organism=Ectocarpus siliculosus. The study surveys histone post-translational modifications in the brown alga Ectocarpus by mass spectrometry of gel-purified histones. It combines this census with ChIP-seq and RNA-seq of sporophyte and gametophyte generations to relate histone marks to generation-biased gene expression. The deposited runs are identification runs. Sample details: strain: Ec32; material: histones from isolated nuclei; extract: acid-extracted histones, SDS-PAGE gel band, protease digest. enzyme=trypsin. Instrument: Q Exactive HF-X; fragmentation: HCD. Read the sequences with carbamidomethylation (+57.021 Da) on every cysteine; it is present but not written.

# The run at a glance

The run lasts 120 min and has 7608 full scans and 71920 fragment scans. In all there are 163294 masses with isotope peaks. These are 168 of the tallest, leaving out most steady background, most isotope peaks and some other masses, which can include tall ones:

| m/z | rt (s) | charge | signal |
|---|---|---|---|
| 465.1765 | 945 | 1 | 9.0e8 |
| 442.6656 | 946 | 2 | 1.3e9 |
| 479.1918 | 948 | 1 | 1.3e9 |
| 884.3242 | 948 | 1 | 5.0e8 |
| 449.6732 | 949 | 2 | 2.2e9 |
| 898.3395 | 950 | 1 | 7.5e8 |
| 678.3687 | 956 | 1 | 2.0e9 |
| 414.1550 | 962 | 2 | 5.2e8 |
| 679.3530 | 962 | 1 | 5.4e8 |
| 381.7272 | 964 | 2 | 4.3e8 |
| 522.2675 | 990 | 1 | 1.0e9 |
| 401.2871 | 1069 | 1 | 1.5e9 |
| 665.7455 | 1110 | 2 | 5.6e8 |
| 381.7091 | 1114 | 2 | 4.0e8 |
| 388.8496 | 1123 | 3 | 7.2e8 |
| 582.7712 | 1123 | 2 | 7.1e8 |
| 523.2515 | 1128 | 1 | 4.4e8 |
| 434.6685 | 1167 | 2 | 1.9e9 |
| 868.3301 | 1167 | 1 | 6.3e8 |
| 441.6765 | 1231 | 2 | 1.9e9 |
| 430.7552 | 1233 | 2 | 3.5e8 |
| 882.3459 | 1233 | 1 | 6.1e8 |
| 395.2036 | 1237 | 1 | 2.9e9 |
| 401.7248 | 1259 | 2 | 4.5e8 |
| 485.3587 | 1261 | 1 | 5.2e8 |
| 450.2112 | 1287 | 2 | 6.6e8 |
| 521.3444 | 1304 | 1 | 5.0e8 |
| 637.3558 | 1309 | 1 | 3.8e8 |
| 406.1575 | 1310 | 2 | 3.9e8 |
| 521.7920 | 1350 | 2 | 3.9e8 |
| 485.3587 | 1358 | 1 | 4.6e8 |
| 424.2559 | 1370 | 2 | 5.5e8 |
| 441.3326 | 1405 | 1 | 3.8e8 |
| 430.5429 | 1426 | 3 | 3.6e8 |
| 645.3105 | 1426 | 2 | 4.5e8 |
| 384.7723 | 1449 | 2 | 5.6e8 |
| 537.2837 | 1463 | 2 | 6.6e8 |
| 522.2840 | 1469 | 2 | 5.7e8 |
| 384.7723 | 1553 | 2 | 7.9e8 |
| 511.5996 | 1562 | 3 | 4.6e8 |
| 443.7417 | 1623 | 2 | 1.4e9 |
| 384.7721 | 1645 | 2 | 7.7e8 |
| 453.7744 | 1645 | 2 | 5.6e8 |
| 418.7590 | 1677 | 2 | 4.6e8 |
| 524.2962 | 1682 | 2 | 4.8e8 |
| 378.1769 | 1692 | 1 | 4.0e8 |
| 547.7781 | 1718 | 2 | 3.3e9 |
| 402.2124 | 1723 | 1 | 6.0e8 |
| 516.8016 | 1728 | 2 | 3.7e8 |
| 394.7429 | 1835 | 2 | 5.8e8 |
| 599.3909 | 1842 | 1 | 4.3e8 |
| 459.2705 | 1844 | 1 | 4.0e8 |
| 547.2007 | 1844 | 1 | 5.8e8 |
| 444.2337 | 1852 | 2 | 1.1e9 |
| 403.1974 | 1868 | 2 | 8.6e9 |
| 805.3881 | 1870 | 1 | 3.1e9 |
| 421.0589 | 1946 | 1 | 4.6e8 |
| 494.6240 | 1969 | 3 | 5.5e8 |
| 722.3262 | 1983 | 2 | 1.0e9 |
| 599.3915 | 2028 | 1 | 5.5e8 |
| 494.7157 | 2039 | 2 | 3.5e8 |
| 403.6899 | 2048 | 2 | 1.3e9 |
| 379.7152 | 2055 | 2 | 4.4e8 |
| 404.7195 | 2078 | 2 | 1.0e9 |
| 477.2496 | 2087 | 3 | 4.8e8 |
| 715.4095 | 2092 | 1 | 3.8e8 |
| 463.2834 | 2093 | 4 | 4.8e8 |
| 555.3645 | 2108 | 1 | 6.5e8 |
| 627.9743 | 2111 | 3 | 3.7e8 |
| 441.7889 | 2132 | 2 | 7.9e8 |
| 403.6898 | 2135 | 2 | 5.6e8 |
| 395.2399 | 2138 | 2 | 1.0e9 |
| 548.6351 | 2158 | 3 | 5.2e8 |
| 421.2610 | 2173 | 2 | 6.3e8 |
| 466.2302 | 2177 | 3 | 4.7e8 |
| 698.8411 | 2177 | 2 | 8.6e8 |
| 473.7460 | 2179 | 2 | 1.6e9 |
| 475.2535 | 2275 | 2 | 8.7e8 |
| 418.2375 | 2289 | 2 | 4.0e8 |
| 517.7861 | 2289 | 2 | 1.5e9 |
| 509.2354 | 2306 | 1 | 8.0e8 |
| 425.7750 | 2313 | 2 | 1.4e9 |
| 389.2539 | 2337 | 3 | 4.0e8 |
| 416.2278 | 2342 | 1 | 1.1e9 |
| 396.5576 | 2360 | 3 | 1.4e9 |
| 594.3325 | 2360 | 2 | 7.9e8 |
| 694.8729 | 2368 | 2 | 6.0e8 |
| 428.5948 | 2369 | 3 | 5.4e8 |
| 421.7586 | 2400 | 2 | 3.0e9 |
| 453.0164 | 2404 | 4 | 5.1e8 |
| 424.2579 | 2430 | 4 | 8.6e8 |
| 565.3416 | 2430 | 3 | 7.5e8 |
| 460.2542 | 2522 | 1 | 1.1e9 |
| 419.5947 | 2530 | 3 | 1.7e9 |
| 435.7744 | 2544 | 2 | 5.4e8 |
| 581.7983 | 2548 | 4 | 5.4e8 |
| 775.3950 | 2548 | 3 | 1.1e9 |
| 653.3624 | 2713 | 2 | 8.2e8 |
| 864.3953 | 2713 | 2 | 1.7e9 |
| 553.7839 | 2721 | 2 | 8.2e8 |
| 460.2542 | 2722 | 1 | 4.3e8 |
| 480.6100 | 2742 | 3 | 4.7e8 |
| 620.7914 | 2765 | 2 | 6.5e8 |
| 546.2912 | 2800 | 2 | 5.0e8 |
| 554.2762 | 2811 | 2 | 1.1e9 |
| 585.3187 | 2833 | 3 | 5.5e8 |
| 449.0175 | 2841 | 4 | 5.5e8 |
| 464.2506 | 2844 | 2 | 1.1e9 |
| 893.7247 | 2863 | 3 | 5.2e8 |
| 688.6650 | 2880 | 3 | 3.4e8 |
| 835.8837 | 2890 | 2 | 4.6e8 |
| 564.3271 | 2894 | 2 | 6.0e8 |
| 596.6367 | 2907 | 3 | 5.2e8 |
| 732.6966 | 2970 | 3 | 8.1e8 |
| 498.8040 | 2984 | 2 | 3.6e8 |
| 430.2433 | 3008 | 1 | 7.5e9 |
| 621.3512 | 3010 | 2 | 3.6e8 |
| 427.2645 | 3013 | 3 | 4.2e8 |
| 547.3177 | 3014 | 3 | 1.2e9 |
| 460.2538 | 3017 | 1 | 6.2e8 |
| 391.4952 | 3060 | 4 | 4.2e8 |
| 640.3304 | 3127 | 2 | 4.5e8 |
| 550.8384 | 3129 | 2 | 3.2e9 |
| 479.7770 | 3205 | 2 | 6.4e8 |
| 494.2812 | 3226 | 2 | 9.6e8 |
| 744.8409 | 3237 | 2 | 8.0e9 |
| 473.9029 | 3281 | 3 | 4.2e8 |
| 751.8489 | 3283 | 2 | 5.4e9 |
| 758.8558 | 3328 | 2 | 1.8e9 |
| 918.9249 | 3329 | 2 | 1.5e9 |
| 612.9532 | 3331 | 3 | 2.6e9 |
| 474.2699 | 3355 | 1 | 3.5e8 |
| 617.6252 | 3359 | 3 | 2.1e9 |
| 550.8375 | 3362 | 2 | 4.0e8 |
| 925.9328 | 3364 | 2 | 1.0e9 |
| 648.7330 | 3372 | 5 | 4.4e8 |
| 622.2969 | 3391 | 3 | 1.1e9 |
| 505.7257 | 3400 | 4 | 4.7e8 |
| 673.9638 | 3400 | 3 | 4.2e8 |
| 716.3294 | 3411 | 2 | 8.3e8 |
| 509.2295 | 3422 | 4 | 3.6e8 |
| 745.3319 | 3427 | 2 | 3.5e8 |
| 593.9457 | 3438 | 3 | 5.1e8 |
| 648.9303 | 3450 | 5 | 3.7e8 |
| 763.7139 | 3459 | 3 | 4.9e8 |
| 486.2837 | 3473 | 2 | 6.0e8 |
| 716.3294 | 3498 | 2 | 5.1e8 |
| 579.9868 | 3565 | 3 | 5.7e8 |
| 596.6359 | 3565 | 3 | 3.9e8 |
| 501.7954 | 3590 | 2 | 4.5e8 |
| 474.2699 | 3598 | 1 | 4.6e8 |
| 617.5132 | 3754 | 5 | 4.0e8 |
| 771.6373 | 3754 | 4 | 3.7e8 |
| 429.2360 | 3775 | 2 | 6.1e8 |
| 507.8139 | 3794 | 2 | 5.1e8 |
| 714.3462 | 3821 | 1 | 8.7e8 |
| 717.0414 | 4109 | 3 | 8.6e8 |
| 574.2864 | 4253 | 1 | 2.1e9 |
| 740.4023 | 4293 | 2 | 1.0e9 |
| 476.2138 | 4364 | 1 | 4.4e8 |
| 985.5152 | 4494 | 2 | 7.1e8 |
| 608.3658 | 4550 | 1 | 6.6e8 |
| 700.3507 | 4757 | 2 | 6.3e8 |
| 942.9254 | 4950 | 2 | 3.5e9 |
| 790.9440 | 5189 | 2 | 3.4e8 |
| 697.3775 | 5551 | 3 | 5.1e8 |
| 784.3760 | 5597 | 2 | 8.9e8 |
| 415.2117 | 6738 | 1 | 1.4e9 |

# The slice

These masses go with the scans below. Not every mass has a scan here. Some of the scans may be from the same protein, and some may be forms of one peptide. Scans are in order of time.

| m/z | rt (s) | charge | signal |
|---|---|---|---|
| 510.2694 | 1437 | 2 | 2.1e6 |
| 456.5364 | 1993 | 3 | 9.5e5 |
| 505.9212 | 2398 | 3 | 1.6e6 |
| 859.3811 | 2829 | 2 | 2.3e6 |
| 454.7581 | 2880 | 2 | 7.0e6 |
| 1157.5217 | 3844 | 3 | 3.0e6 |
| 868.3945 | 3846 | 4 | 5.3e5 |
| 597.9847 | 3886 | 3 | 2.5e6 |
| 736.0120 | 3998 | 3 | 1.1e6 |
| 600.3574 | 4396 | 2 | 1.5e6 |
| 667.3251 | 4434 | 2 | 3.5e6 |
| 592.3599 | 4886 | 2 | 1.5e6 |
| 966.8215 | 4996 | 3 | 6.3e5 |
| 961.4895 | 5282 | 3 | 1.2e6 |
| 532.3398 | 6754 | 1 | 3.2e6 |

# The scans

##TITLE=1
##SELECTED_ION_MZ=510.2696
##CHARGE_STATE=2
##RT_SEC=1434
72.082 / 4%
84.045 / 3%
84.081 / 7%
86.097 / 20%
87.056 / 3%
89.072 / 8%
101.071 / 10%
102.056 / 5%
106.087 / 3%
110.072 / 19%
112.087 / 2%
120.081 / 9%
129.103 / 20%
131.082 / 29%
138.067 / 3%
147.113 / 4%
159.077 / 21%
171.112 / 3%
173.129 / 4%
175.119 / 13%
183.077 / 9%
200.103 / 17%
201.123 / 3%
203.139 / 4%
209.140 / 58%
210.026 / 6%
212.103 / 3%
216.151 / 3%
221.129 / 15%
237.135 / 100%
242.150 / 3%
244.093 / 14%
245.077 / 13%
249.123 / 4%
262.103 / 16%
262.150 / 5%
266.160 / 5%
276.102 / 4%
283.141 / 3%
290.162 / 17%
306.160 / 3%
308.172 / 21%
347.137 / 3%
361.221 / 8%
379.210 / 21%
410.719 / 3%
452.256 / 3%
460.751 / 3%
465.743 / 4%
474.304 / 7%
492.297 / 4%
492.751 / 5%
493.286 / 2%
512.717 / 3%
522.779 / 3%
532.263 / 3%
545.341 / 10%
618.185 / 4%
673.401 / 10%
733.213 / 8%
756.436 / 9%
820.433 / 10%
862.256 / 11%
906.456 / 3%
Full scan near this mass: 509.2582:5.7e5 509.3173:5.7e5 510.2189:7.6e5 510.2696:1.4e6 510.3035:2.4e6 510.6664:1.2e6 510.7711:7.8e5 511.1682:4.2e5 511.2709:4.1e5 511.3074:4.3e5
Peptide: AQM(+15.99)QAIVSR (confidence 99%)
Fragment assignments: 86.097 imm. L/I, 200.103 b(2), 175.119 y(1), 545.341 y(5), 673.401 y(6), 820.433 y(7), 101.071 imm. Q, 756.436 y(7)-CH4SO, 183.077 b(2)-NH3, 361.221 y(3), 474.304 y(4), 262.150 y(2), 465.743 y(8)-H2O²⁺, 72.082 imm. V, 410.719 y(7)²⁺, 84.045 imm. Q-NH3, 347.137 b(3), 283.141 b(3)-CH4SO, 112.087 imm. R-NH3

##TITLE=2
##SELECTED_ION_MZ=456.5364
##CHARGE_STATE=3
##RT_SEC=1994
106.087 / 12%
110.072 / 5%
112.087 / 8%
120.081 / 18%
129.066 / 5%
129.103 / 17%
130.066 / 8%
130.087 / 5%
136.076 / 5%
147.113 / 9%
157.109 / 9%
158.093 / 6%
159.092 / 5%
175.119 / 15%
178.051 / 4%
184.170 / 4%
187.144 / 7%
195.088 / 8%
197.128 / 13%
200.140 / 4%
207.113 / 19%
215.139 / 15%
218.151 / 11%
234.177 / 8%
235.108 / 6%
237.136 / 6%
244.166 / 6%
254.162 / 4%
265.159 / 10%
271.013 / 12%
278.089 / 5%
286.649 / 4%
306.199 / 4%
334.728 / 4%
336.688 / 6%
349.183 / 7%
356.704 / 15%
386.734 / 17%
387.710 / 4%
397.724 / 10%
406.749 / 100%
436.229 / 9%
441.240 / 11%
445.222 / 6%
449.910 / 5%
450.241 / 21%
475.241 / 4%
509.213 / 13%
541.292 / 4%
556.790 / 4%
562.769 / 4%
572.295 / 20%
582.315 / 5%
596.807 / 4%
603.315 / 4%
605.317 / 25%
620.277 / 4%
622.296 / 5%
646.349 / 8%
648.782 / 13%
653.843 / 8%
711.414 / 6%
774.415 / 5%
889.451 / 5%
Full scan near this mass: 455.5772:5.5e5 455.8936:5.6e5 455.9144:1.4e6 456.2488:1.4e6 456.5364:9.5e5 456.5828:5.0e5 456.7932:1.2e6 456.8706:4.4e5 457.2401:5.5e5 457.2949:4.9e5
Peptide: AGDRWCLCSSR (confidence 90%)
Fragment assignments: 175.119 y(1), 648.782 y(10)²⁺, 509.213 y(4), 157.109 y(1)-H2O, 112.087 imm. R-NH3, 349.183 y(3), 158.093 y(1)-NH3, 159.092 imm. W, 622.296 y(5), 129.066 b(2), 620.277 y(9)²⁺

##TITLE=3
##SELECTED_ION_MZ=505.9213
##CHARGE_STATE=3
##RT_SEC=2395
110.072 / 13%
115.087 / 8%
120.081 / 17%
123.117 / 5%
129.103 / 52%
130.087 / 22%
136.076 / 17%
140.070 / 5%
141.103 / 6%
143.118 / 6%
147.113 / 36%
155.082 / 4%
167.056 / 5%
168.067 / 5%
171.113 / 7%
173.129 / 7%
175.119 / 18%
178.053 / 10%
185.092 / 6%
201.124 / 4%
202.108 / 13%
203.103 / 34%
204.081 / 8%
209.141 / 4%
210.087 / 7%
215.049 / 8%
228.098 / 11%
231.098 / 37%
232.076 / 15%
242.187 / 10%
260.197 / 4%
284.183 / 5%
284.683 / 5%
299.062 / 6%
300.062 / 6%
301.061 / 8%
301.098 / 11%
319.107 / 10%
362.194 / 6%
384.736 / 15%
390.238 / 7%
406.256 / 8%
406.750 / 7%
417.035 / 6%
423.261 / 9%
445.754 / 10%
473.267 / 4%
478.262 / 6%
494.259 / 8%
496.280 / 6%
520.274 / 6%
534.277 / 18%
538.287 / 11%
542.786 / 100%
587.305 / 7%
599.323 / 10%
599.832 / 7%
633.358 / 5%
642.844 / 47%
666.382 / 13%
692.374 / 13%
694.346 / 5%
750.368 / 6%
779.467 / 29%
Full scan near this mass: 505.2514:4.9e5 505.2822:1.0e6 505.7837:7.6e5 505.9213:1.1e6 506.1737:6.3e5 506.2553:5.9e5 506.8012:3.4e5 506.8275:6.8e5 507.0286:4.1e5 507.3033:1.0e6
Peptide: ACSLPGGPTTGWRR (confidence 90%)
Fragment assignments: 542.786 y(10)²⁺, 642.844 y(12)²⁺, 175.119 y(1), 534.277 y(10)-NH3²⁺, 232.076 b(2), 301.098 b(3)-H2O, 599.323 y(11)²⁺, 319.107 b(3), 204.081 a(2), 494.259 y(9)²⁺

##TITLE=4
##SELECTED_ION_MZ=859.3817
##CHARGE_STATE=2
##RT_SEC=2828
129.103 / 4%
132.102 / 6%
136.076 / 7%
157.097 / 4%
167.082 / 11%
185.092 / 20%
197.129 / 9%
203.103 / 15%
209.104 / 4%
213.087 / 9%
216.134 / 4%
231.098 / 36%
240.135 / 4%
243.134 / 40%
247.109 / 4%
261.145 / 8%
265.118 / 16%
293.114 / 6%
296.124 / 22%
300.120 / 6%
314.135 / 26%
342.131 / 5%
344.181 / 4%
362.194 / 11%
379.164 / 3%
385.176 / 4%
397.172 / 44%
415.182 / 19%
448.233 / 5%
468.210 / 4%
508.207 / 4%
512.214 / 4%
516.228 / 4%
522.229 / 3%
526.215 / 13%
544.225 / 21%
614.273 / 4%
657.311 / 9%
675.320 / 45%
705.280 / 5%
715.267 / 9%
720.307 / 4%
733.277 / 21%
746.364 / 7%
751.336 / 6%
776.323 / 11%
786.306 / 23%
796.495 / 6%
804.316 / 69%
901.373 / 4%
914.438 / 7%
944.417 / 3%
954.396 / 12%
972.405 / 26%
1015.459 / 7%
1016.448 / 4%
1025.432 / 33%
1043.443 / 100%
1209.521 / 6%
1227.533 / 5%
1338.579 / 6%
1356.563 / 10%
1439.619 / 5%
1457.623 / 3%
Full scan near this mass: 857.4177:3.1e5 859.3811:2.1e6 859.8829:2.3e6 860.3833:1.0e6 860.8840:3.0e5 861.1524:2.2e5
Peptide: EYSSEHAPAAPSETEL (confidence 99%)
Fragment assignments: 1043.443 b(10), 804.316 b(7), 675.320 y(6), 243.134 y(2)-H2O, 231.098 ET internal, 1025.432 b(10)-H2O, 314.135 PSE internal, 972.405 b(9), 786.306 b(7)-H2O, 296.124 PSE-H2O internal, 544.225 PSETE internal, 733.277 b(6), 185.092 PS internal, 415.182 PSET internal, 265.118 a(2), 203.103 ET-CO internal, 954.396 b(9)-H2O, 167.082 PS-H2O internal, 362.194 y(3), 776.323 a(7), 1356.563 b(13), 715.267 b(6)-H2O, 213.087 ET-H2O internal, 657.311 y(6)-H2O, 261.145 y(2), 136.076 imm. Y, 1015.459 a(10), 746.364 y(7), 914.438 y(9), 1338.579 b(13)-H2O, 293.114 b(2), 132.102 y(1), 1209.521 b(12)-H2O, 1439.619 b(14)-H2O, 1227.533 b(12), 157.097 PS-CO internal, 209.104 HA internal, 344.181 y(3)-H2O, 720.307 b(14)-H2O²⁺, 240.135 APA internal, 614.273 b(12)²⁺, 385.176 APSE internal, 901.373 b(8), 1457.623 b(14), 944.417 a(9), 522.229 b(10)²⁺

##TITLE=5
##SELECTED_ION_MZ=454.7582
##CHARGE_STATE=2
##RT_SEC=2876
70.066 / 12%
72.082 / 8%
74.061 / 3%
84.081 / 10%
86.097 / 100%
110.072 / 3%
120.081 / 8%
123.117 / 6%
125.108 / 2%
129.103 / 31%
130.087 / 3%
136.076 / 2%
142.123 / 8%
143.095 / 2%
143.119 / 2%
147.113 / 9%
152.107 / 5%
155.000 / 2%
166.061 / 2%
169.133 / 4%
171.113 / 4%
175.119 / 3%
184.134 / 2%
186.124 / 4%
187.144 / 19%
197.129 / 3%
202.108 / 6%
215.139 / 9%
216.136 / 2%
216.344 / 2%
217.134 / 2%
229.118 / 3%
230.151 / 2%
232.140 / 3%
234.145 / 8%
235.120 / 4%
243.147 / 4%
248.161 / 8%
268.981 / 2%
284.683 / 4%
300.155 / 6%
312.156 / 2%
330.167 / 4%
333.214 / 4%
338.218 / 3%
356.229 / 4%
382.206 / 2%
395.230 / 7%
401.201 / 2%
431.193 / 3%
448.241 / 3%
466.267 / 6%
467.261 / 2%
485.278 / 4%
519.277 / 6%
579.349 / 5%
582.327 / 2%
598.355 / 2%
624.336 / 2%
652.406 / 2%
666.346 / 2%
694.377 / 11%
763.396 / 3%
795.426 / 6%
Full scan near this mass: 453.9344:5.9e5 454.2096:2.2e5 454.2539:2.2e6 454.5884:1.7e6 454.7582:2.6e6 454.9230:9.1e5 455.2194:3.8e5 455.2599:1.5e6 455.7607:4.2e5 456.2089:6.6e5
Peptide: LTDLAFTK (confidence 99%)
Fragment assignments: 86.097 imm. L/I, 129.103 y(1)-H2O, 187.144 a(2), 694.377 y(6), 84.081 imm. K-NH3, 215.139 b(2), 147.113 y(1), 248.161 y(2), 120.081 imm. F, 395.230 y(3), 466.267 y(4), 300.155 DLA internal, 795.426 y(7), 579.349 y(5), 330.167 b(3), 130.087 y(1)-NH3, 229.118 DL internal, 197.129 b(2)-H2O, 74.061 imm. T, 401.201 TDLA internal, 312.156 b(3)-H2O, 230.151 y(2)-H2O
Likely also present: LGGKLEPFADVSK (3+), giving 171.113 b(2), 234.145 y(2), 333.214 y(3), 356.229 b(4), 448.241 y(4), 519.277 y(5), 598.355 b(6), 666.346 y(6), 763.396 y(7)

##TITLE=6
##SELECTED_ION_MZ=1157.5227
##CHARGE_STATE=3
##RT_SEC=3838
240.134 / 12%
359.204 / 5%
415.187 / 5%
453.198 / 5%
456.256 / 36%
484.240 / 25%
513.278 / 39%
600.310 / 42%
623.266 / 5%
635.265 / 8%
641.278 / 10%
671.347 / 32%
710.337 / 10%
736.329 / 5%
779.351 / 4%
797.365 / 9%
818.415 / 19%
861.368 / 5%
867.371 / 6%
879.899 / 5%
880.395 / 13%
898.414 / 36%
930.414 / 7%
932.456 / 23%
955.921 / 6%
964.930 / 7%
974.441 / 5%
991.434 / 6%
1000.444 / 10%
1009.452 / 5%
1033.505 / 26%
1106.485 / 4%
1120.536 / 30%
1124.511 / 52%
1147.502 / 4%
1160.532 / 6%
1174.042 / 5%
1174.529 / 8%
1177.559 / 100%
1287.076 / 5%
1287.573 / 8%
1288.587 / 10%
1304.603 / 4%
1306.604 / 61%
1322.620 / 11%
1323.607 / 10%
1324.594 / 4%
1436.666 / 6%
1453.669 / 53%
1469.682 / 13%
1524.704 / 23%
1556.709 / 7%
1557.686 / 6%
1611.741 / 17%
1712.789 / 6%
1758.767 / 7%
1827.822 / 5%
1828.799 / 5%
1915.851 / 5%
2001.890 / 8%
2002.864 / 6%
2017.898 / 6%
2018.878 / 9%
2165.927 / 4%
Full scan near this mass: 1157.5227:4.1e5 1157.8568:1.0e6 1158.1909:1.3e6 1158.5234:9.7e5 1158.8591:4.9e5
Peptide: KEPEPESTPEPTFSSDTSAFEGSTNFASGPPSR (confidence 99%)
Fragment assignments: 1177.559 y(12), 1306.604 y(13), 1453.669 y(14), 1124.511 b(10), 600.310 y(6), 513.278 y(5), 456.256 y(4), 898.414 b(8), 671.347 y(7), 1120.536 y(11), 1033.505 y(10), 484.240 b(4), 932.456 y(9), 1524.704 y(15), 818.415 y(8), 1611.741 y(16), 1469.682 b(13), 240.134 b(2)-H2O, 1322.620 b(12), 641.278 PEPEST internal, 1000.444 b(19)-H2O²⁺, 710.337 b(6), 1288.587 y(13)-H2O, 797.365 b(7), 1287.573 y(25)²⁺ iso1, 635.265 PTFSSD internal, 2001.890 y(20), 1758.767 b(16), 930.414 b(17)²⁺, 964.930 b(18)-H2O²⁺, 1556.709 b(14), 1712.789 y(17), 2017.898 b(19), 1160.532 y(12)-NH3, 1009.452 b(19)²⁺, 453.198 EPEP internal, 359.204 y(3), 1827.822 y(18), 1287.076 y(25)²⁺, 1304.603 b(12)-H2O, 1147.502 b(21)²⁺, 779.351 b(7)-H2O

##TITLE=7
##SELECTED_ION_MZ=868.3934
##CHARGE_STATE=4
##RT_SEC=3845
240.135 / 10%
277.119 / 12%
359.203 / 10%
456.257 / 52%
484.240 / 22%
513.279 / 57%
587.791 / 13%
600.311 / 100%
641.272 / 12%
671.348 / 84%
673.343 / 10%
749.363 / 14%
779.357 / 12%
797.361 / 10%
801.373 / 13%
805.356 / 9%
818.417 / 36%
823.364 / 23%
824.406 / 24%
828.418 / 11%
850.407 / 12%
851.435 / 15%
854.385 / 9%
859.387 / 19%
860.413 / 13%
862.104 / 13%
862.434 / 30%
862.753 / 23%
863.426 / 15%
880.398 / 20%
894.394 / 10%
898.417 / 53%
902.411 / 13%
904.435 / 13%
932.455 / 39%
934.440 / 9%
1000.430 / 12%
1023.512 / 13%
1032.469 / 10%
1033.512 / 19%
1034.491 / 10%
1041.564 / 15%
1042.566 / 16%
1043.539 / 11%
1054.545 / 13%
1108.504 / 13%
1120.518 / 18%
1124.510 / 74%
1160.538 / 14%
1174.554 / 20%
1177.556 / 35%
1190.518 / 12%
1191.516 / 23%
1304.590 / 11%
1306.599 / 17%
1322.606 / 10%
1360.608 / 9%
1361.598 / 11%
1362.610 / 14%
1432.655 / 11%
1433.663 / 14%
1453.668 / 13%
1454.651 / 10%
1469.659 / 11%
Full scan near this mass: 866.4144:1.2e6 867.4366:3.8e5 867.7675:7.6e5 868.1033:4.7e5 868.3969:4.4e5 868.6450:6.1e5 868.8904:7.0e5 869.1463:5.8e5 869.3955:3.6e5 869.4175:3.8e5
Same neutral mass as scan 6, in a different charge state and at about the same time. Recurring here: that scan's y(6), y(7), y(8), y(9), y(10), y(12), y(13) and y(14).
Peptide: KEPEPESTPEPTFSSDTSAFEGSTNFASGPPSR (confidence 99%)
Fragment assignments: 600.311 y(6), 671.348 y(7), 1124.510 b(10), 513.279 y(5), 898.417 b(8), 456.257 y(4), 932.455 y(9), 818.417 y(8), 1177.556 y(12), 484.240 b(4), 880.398 b(8)-H2O, 1033.512 y(10), 1306.599 y(13), 1160.538 y(12)-NH3, 1453.668 y(14), 1000.430 b(19)-H2O²⁺, 277.119 FE internal, 779.357 b(7)-H2O, 1304.590 b(12)-H2O, 1469.659 b(13), 1322.606 b(12), 240.135 b(2)-H2O, 797.361 b(7), 359.203 y(3)

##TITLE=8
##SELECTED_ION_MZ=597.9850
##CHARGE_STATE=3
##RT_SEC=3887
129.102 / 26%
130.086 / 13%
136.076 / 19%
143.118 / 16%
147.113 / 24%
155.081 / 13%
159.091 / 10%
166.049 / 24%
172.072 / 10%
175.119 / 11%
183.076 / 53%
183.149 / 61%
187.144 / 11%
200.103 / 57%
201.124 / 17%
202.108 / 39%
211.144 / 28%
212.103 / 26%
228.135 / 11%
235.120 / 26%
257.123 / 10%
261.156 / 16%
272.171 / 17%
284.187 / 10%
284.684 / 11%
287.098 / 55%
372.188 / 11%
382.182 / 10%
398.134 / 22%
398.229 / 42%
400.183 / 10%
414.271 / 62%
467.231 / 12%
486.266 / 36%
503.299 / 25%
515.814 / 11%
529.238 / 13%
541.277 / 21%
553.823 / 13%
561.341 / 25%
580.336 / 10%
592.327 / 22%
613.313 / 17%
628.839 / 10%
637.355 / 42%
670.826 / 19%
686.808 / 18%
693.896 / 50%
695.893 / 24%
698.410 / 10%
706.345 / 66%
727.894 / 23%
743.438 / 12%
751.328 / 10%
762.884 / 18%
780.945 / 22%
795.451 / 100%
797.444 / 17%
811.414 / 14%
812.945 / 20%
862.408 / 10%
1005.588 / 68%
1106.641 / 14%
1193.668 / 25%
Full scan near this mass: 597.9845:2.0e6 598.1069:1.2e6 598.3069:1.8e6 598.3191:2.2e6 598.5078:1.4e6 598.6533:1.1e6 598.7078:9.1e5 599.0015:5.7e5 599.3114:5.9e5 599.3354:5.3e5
Peptide: AQGNDLSTPLPHFPGLK (confidence 99%)
Fragment assignments: 795.451 y(7), 1005.588 y(9), 414.271 y(4), 200.103 b(2), 287.098 GND internal, 183.076 b(2)-NH3, 398.229 y(7)²⁺, 129.102 y(1)-H2O, 1193.668 y(11), 561.341 y(5), 503.299 y(9)²⁺, 147.113 y(1), 592.327 PLPHF internal, 1106.641 y(10), 553.823 y(10)²⁺, 130.086 y(1)-NH3, 257.123 b(3), 400.183 GNDL internal

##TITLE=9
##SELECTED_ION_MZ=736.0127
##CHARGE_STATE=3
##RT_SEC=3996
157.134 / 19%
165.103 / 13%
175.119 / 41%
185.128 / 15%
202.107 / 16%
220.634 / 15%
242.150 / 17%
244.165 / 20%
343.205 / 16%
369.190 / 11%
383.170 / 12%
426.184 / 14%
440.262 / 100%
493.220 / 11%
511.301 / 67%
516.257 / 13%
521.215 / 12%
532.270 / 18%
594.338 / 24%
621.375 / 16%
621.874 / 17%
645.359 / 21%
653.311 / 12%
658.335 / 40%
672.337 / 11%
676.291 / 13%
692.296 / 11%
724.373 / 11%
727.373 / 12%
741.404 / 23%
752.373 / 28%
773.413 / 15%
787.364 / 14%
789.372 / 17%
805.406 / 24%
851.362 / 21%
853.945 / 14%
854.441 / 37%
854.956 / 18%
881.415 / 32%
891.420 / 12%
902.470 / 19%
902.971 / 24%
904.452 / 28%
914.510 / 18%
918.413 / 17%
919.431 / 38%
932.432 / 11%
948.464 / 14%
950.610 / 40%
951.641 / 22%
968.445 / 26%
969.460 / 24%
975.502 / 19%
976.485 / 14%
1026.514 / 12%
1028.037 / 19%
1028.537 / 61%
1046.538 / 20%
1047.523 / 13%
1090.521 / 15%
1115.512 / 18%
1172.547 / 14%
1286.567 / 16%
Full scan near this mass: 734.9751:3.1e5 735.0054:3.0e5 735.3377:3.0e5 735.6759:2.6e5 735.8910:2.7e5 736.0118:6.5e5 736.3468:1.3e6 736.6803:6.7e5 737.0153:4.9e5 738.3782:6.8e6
Peptide: GGGGATSAGMGDLQAAMQIEQQK (confidence 90%)
Fragment assignments: 1028.537 y(9)-H2O, 904.452 y(7), 645.359 y(5), 1046.538 y(9), 975.502 y(8), 532.270 y(4), 773.413 y(6), 787.364 y(14)-NH3²⁺, 383.170 b(6)-H2O
Likely also present: AYRDFVESFGNNFM(+15.99)APPAR (3+), giving 175.119 y(1), 440.262 y(4), 511.301 y(5), 658.335 y(6), 752.373 b(6), 805.406 y(7), 881.415 b(7), 968.445 b(8), 1115.512 b(9)

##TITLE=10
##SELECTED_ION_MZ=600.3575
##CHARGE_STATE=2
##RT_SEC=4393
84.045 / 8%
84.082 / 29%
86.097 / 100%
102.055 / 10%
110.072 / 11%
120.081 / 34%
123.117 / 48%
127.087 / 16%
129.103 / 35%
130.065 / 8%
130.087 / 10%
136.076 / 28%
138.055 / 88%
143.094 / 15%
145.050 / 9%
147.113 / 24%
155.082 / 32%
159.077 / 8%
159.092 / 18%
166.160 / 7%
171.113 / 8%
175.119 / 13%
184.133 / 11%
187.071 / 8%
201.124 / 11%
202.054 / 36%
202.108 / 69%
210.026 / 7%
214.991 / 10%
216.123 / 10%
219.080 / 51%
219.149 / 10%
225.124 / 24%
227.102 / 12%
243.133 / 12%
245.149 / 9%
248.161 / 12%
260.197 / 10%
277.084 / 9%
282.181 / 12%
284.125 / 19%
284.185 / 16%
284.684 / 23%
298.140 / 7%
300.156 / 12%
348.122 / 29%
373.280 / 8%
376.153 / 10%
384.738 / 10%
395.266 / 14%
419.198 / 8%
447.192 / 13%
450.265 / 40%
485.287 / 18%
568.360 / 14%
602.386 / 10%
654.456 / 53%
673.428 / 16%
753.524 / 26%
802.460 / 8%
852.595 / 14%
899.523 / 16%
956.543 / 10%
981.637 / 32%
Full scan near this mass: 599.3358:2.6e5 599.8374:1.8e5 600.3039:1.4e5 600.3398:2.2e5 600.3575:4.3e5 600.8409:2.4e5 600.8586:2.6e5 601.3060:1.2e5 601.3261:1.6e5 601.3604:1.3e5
Peptide: AM(+15.99)EVVPLALLK (confidence 99%)
Fragment assignments: 86.097 imm. L/I, 654.456 y(6), 219.080 b(2), 129.103 y(1)-H2O, 155.082 b(2)-CH4SO, 981.637 y(9), 348.122 b(3), 84.082 imm. K-NH3, 753.524 y(7), 147.113 y(1), 284.125 b(3)-CH4SO, 568.360 prec-CH4SO²⁺, 395.266 PLAL internal, 852.595 y(8), 447.192 b(4), 282.181 PLA internal, 130.087 y(1)-NH3, 260.197 y(2), 102.055 imm. E, 376.153 M(+15.99)EV internal, 419.198 a(4), 84.045 imm. E-H2O, 373.280 y(3)

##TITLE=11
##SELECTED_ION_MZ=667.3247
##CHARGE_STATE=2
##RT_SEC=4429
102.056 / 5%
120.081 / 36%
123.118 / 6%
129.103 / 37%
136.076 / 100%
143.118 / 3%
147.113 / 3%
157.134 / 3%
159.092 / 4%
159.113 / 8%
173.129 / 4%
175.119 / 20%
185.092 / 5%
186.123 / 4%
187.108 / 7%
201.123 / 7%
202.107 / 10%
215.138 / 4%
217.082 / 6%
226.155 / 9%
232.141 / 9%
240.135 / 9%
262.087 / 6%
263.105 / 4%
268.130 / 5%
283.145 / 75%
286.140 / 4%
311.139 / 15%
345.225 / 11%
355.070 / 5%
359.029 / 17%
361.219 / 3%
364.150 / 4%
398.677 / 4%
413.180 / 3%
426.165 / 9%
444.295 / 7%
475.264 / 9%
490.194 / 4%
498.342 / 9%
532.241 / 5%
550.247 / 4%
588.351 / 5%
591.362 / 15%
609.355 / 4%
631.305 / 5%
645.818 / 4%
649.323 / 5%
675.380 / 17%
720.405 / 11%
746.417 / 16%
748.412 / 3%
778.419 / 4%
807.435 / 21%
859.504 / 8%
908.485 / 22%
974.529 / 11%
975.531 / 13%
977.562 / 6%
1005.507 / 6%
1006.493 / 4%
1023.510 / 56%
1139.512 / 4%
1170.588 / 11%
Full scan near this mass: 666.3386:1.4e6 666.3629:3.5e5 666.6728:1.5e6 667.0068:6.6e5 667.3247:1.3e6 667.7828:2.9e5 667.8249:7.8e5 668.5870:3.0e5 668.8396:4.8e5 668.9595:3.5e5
Peptide: YFDTSEFVLGR (confidence 99%)
Fragment assignments: 136.076 imm. Y, 283.145 a(2), 1023.510 y(9), 120.081 imm. F, 908.485 y(8), 807.435 y(7), 175.119 y(1), 311.139 b(2), 591.362 y(5), 1170.588 y(10), 720.405 y(6), 345.225 y(3), 426.165 b(3), 232.141 y(2), 444.295 y(4), 1005.507 y(9)-H2O, 217.082 DT internal, 102.056 imm. E, 263.105 FD internal, 364.150 FDT internal, 1006.493 y(9)-NH3

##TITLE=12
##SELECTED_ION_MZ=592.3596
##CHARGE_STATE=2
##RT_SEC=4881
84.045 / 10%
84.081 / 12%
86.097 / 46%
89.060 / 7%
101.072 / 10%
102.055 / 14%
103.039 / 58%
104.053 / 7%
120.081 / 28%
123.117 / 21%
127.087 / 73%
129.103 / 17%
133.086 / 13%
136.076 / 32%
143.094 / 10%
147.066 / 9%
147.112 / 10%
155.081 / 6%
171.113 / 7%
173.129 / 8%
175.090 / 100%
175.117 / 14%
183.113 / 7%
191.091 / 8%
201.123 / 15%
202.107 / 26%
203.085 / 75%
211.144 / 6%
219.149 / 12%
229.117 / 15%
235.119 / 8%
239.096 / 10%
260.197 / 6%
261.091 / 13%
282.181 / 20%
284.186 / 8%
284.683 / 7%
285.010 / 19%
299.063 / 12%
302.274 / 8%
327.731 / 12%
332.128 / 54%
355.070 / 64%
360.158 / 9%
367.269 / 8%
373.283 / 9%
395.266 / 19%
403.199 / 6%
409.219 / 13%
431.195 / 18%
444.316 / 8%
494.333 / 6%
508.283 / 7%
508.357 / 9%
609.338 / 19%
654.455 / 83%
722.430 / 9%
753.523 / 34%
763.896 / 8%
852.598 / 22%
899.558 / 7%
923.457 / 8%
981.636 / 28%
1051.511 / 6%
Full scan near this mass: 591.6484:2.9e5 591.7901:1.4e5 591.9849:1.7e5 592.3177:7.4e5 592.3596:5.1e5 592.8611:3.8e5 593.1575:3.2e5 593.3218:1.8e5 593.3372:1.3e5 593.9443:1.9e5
Compared with scan 10, the neutral mass is about 16.00 Da lighter. The peaks in common include that scan's y(1), y(2), y(3), y(6), y(7), y(8) and y(9). Shifted by that mass: scan 10's b(2) to 203.085, b(3) to 332.128, b(4) to 431.195.
Peptide: AMEVVPLALLK (confidence 99%)
Fragment assignments: 175.090 a(2), 654.455 y(6), 203.085 b(2), 332.128 b(3), 86.097 imm. L/I, 753.523 y(7), 981.636 y(9), 852.598 y(8), 282.181 PLA internal, 395.266 PLAL internal, 431.195 b(4), 129.103 y(1)-H2O, 201.123 EV-CO internal, 229.117 EV internal, 102.055 imm. E, 261.091 ME internal, 327.731 y(6)²⁺, 84.081 imm. K-NH3, 84.045 imm. E-H2O, 147.112 y(1), 373.283 y(3), 360.158 MEV internal, 444.316 y(4), 104.053 imm. M, 211.144 PL internal, 260.197 y(2), 403.199 a(4)

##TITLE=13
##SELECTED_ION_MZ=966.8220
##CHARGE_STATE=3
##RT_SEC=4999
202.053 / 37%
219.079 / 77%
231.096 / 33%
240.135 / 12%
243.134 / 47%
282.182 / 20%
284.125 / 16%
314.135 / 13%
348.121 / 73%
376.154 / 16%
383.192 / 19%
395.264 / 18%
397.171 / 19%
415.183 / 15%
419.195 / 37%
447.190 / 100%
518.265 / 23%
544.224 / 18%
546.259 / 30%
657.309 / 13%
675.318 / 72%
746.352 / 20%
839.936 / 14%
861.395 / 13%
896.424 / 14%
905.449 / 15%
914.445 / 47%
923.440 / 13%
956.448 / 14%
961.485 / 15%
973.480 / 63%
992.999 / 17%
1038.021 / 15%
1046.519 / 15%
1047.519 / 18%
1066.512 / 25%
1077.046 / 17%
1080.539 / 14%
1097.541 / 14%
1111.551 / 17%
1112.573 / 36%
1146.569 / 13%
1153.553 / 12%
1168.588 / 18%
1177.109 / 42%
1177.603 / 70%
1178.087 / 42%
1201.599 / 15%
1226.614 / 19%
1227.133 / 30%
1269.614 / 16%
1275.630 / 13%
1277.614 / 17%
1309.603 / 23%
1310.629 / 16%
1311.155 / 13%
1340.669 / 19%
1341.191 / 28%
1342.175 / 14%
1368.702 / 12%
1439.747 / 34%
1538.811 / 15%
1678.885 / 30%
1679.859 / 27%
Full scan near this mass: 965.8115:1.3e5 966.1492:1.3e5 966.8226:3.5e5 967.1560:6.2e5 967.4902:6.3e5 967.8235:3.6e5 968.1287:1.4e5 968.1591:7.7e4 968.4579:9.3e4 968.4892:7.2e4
Compared with scan 10, the neutral mass is about 1698.74 Da heavier. Recurring here: that scan's b(2), b(3) and b(4).
Peptide: AM(+15.99)EVVPLALLKEYSSEHAPAAPSETEL (confidence 90%)
Fragment assignments: 447.190 b(4), 219.079 b(2), 348.121 b(3), 675.318 y(6), 1177.603 y(22)²⁺ iso1, 914.445 y(9), 243.134 y(2)-H2O, 1177.109 y(22)²⁺, 419.195 a(4), 1112.573 b(21)²⁺, 231.096 ET internal, 546.259 b(5), 518.265 a(5), 746.352 y(7), 282.182 PLA internal, 383.192 b(4)-CH4SO, 1226.614 y(23)²⁺, 1340.669 y(25)²⁺, 1168.588 y(22)-NH3²⁺, 395.264 PLAL internal, 544.224 PSETE internal, 992.999 b(18)²⁺, 1077.046 b(20)²⁺, 376.154 M(+15.99)EV internal, 284.125 b(3)-CH4SO, 1310.629 b(25)-H2O²⁺, 415.183 PSET internal, 896.424 y(9)-H2O, 657.309 y(6)-H2O, 314.135 PSE internal, 923.440 y(17)²⁺, 1311.155 b(25)-NH3²⁺, 240.135 APA internal

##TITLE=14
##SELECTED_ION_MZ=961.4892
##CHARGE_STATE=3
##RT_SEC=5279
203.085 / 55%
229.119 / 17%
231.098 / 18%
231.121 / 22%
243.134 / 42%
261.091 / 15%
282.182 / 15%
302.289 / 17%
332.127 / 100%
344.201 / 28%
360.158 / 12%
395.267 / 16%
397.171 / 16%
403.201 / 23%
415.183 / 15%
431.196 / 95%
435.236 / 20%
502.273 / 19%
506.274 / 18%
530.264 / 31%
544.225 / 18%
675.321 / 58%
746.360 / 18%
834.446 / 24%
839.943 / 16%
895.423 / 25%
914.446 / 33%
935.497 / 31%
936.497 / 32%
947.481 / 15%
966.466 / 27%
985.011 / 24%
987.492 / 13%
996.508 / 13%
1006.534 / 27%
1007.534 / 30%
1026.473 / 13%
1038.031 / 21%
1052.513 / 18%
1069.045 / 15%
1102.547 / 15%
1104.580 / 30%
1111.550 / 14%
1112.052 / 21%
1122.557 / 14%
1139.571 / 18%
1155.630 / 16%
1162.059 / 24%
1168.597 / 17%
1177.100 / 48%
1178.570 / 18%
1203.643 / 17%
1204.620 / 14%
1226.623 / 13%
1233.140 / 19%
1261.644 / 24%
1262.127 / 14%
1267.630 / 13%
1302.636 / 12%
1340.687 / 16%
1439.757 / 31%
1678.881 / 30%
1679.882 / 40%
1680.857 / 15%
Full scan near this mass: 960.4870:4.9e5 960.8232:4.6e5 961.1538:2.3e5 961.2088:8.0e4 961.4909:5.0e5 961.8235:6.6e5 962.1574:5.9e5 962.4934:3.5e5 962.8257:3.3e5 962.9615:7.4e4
Relative to scan 13, the neutral mass is about 16.00 Da lighter. Shared peaks include that scan's y(6), y(7), y(9), y(22)²⁺, y(23)²⁺ and y(25)²⁺. Shifted by that mass, divided by the ion's charge: scan 13's b(2) to 203.085, b(3) to 332.127, b(4) to 431.196, b(5) to 530.264, b(18)²⁺ to 985.011.
Peptide: AMEVVPLALLKEYSSEHAPAAPSETEL (confidence 90%)
Fragment assignments: 332.127 b(3), 431.196 b(4), 675.321 y(6), 203.085 b(2), 1177.100 y(22)²⁺, 243.134 y(2)-H2O, 914.446 y(9), 530.264 b(5), 1104.580 b(21)²⁺, 985.011 b(18)²⁺, 403.201 a(4), 502.273 a(5), 231.098 ET internal, 544.225 PSETE internal, 746.360 y(7), 1168.597 y(22)-NH3²⁺, 229.119 EV internal, 395.267 PLAL internal, 1340.687 y(25)²⁺, 282.182 PLA internal, 415.183 PSET internal, 1069.045 b(20)²⁺, 261.091 ME internal, 1122.557 y(11), 1226.623 y(23)²⁺, 360.158 MEV internal
Likely also present: VMLM(+15.99)PEDKPETDLIMIATGTGIAPYR (3+), giving 344.201 b(3), 435.236 y(3), 506.274 y(4), 834.446 y(8), 935.497 y(9), 1006.534 y(10)

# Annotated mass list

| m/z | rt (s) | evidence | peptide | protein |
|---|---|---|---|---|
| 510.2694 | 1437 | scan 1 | AQM(+15.99)QAIVSR | Tim13 |
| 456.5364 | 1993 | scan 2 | AGDRWCLCSSR | DUF2237 domain-containing protein (D7FXT4) |
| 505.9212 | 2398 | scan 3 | ACSLPGGPTTGWRR | DUF2237 domain-containing protein (D7FXT4) |
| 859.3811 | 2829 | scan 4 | EYSSEHAPAAPSETEL | DUF2237 domain-containing protein (D7FXT4) |
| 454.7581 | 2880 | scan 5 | LTDLAFTK | Tim13 |
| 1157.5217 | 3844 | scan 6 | KEPEPESTPEPTFSSDTSAFEGSTNFASGPPSR | Tim13 |
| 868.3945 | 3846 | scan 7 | KEPEPESTPEPTFSSDTSAFEGSTNFASGPPSR | Tim13 |
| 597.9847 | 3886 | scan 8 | AQGNDLSTPLPHFPGLK | DUF2237 domain-containing protein (D7FXT4) |
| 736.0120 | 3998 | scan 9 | GGGGATSAGMGDLQAAMQIEQQK | Tim13 |
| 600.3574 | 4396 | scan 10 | AM(+15.99)EVVPLALLK | DUF2237 domain-containing protein (D7FXT4) |
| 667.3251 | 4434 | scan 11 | YFDTSEFVLGR | Tim13 |
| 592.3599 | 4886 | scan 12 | AMEVVPLALLK | DUF2237 domain-containing protein (D7FXT4) |
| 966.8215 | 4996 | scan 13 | AM(+15.99)EVVPLALLKEYSSEHAPAAPSETEL | DUF2237 domain-containing protein (D7FXT4) |
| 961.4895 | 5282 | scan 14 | AMEVVPLALLKEYSSEHAPAAPSETEL | DUF2237 domain-containing protein (D7FXT4) |
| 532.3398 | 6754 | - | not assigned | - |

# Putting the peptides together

- Scans 1, 5, 6, 7, 9 and 11: 5 peptides of Mitochondrial import inner membrane translocase subunit (Tim13, D7FHL9). These scans cover residues 8-80 and 104-114 of its 125 residues.
- Scans 2, 3, 4, 8, 10, 12, 13 and 14: 6 peptides of DUF2237 domain-containing protein (Esi_0331_0031, D7FXT4). These scans cover residues 33-46, 76-103 and 125-151 of its 151 residues.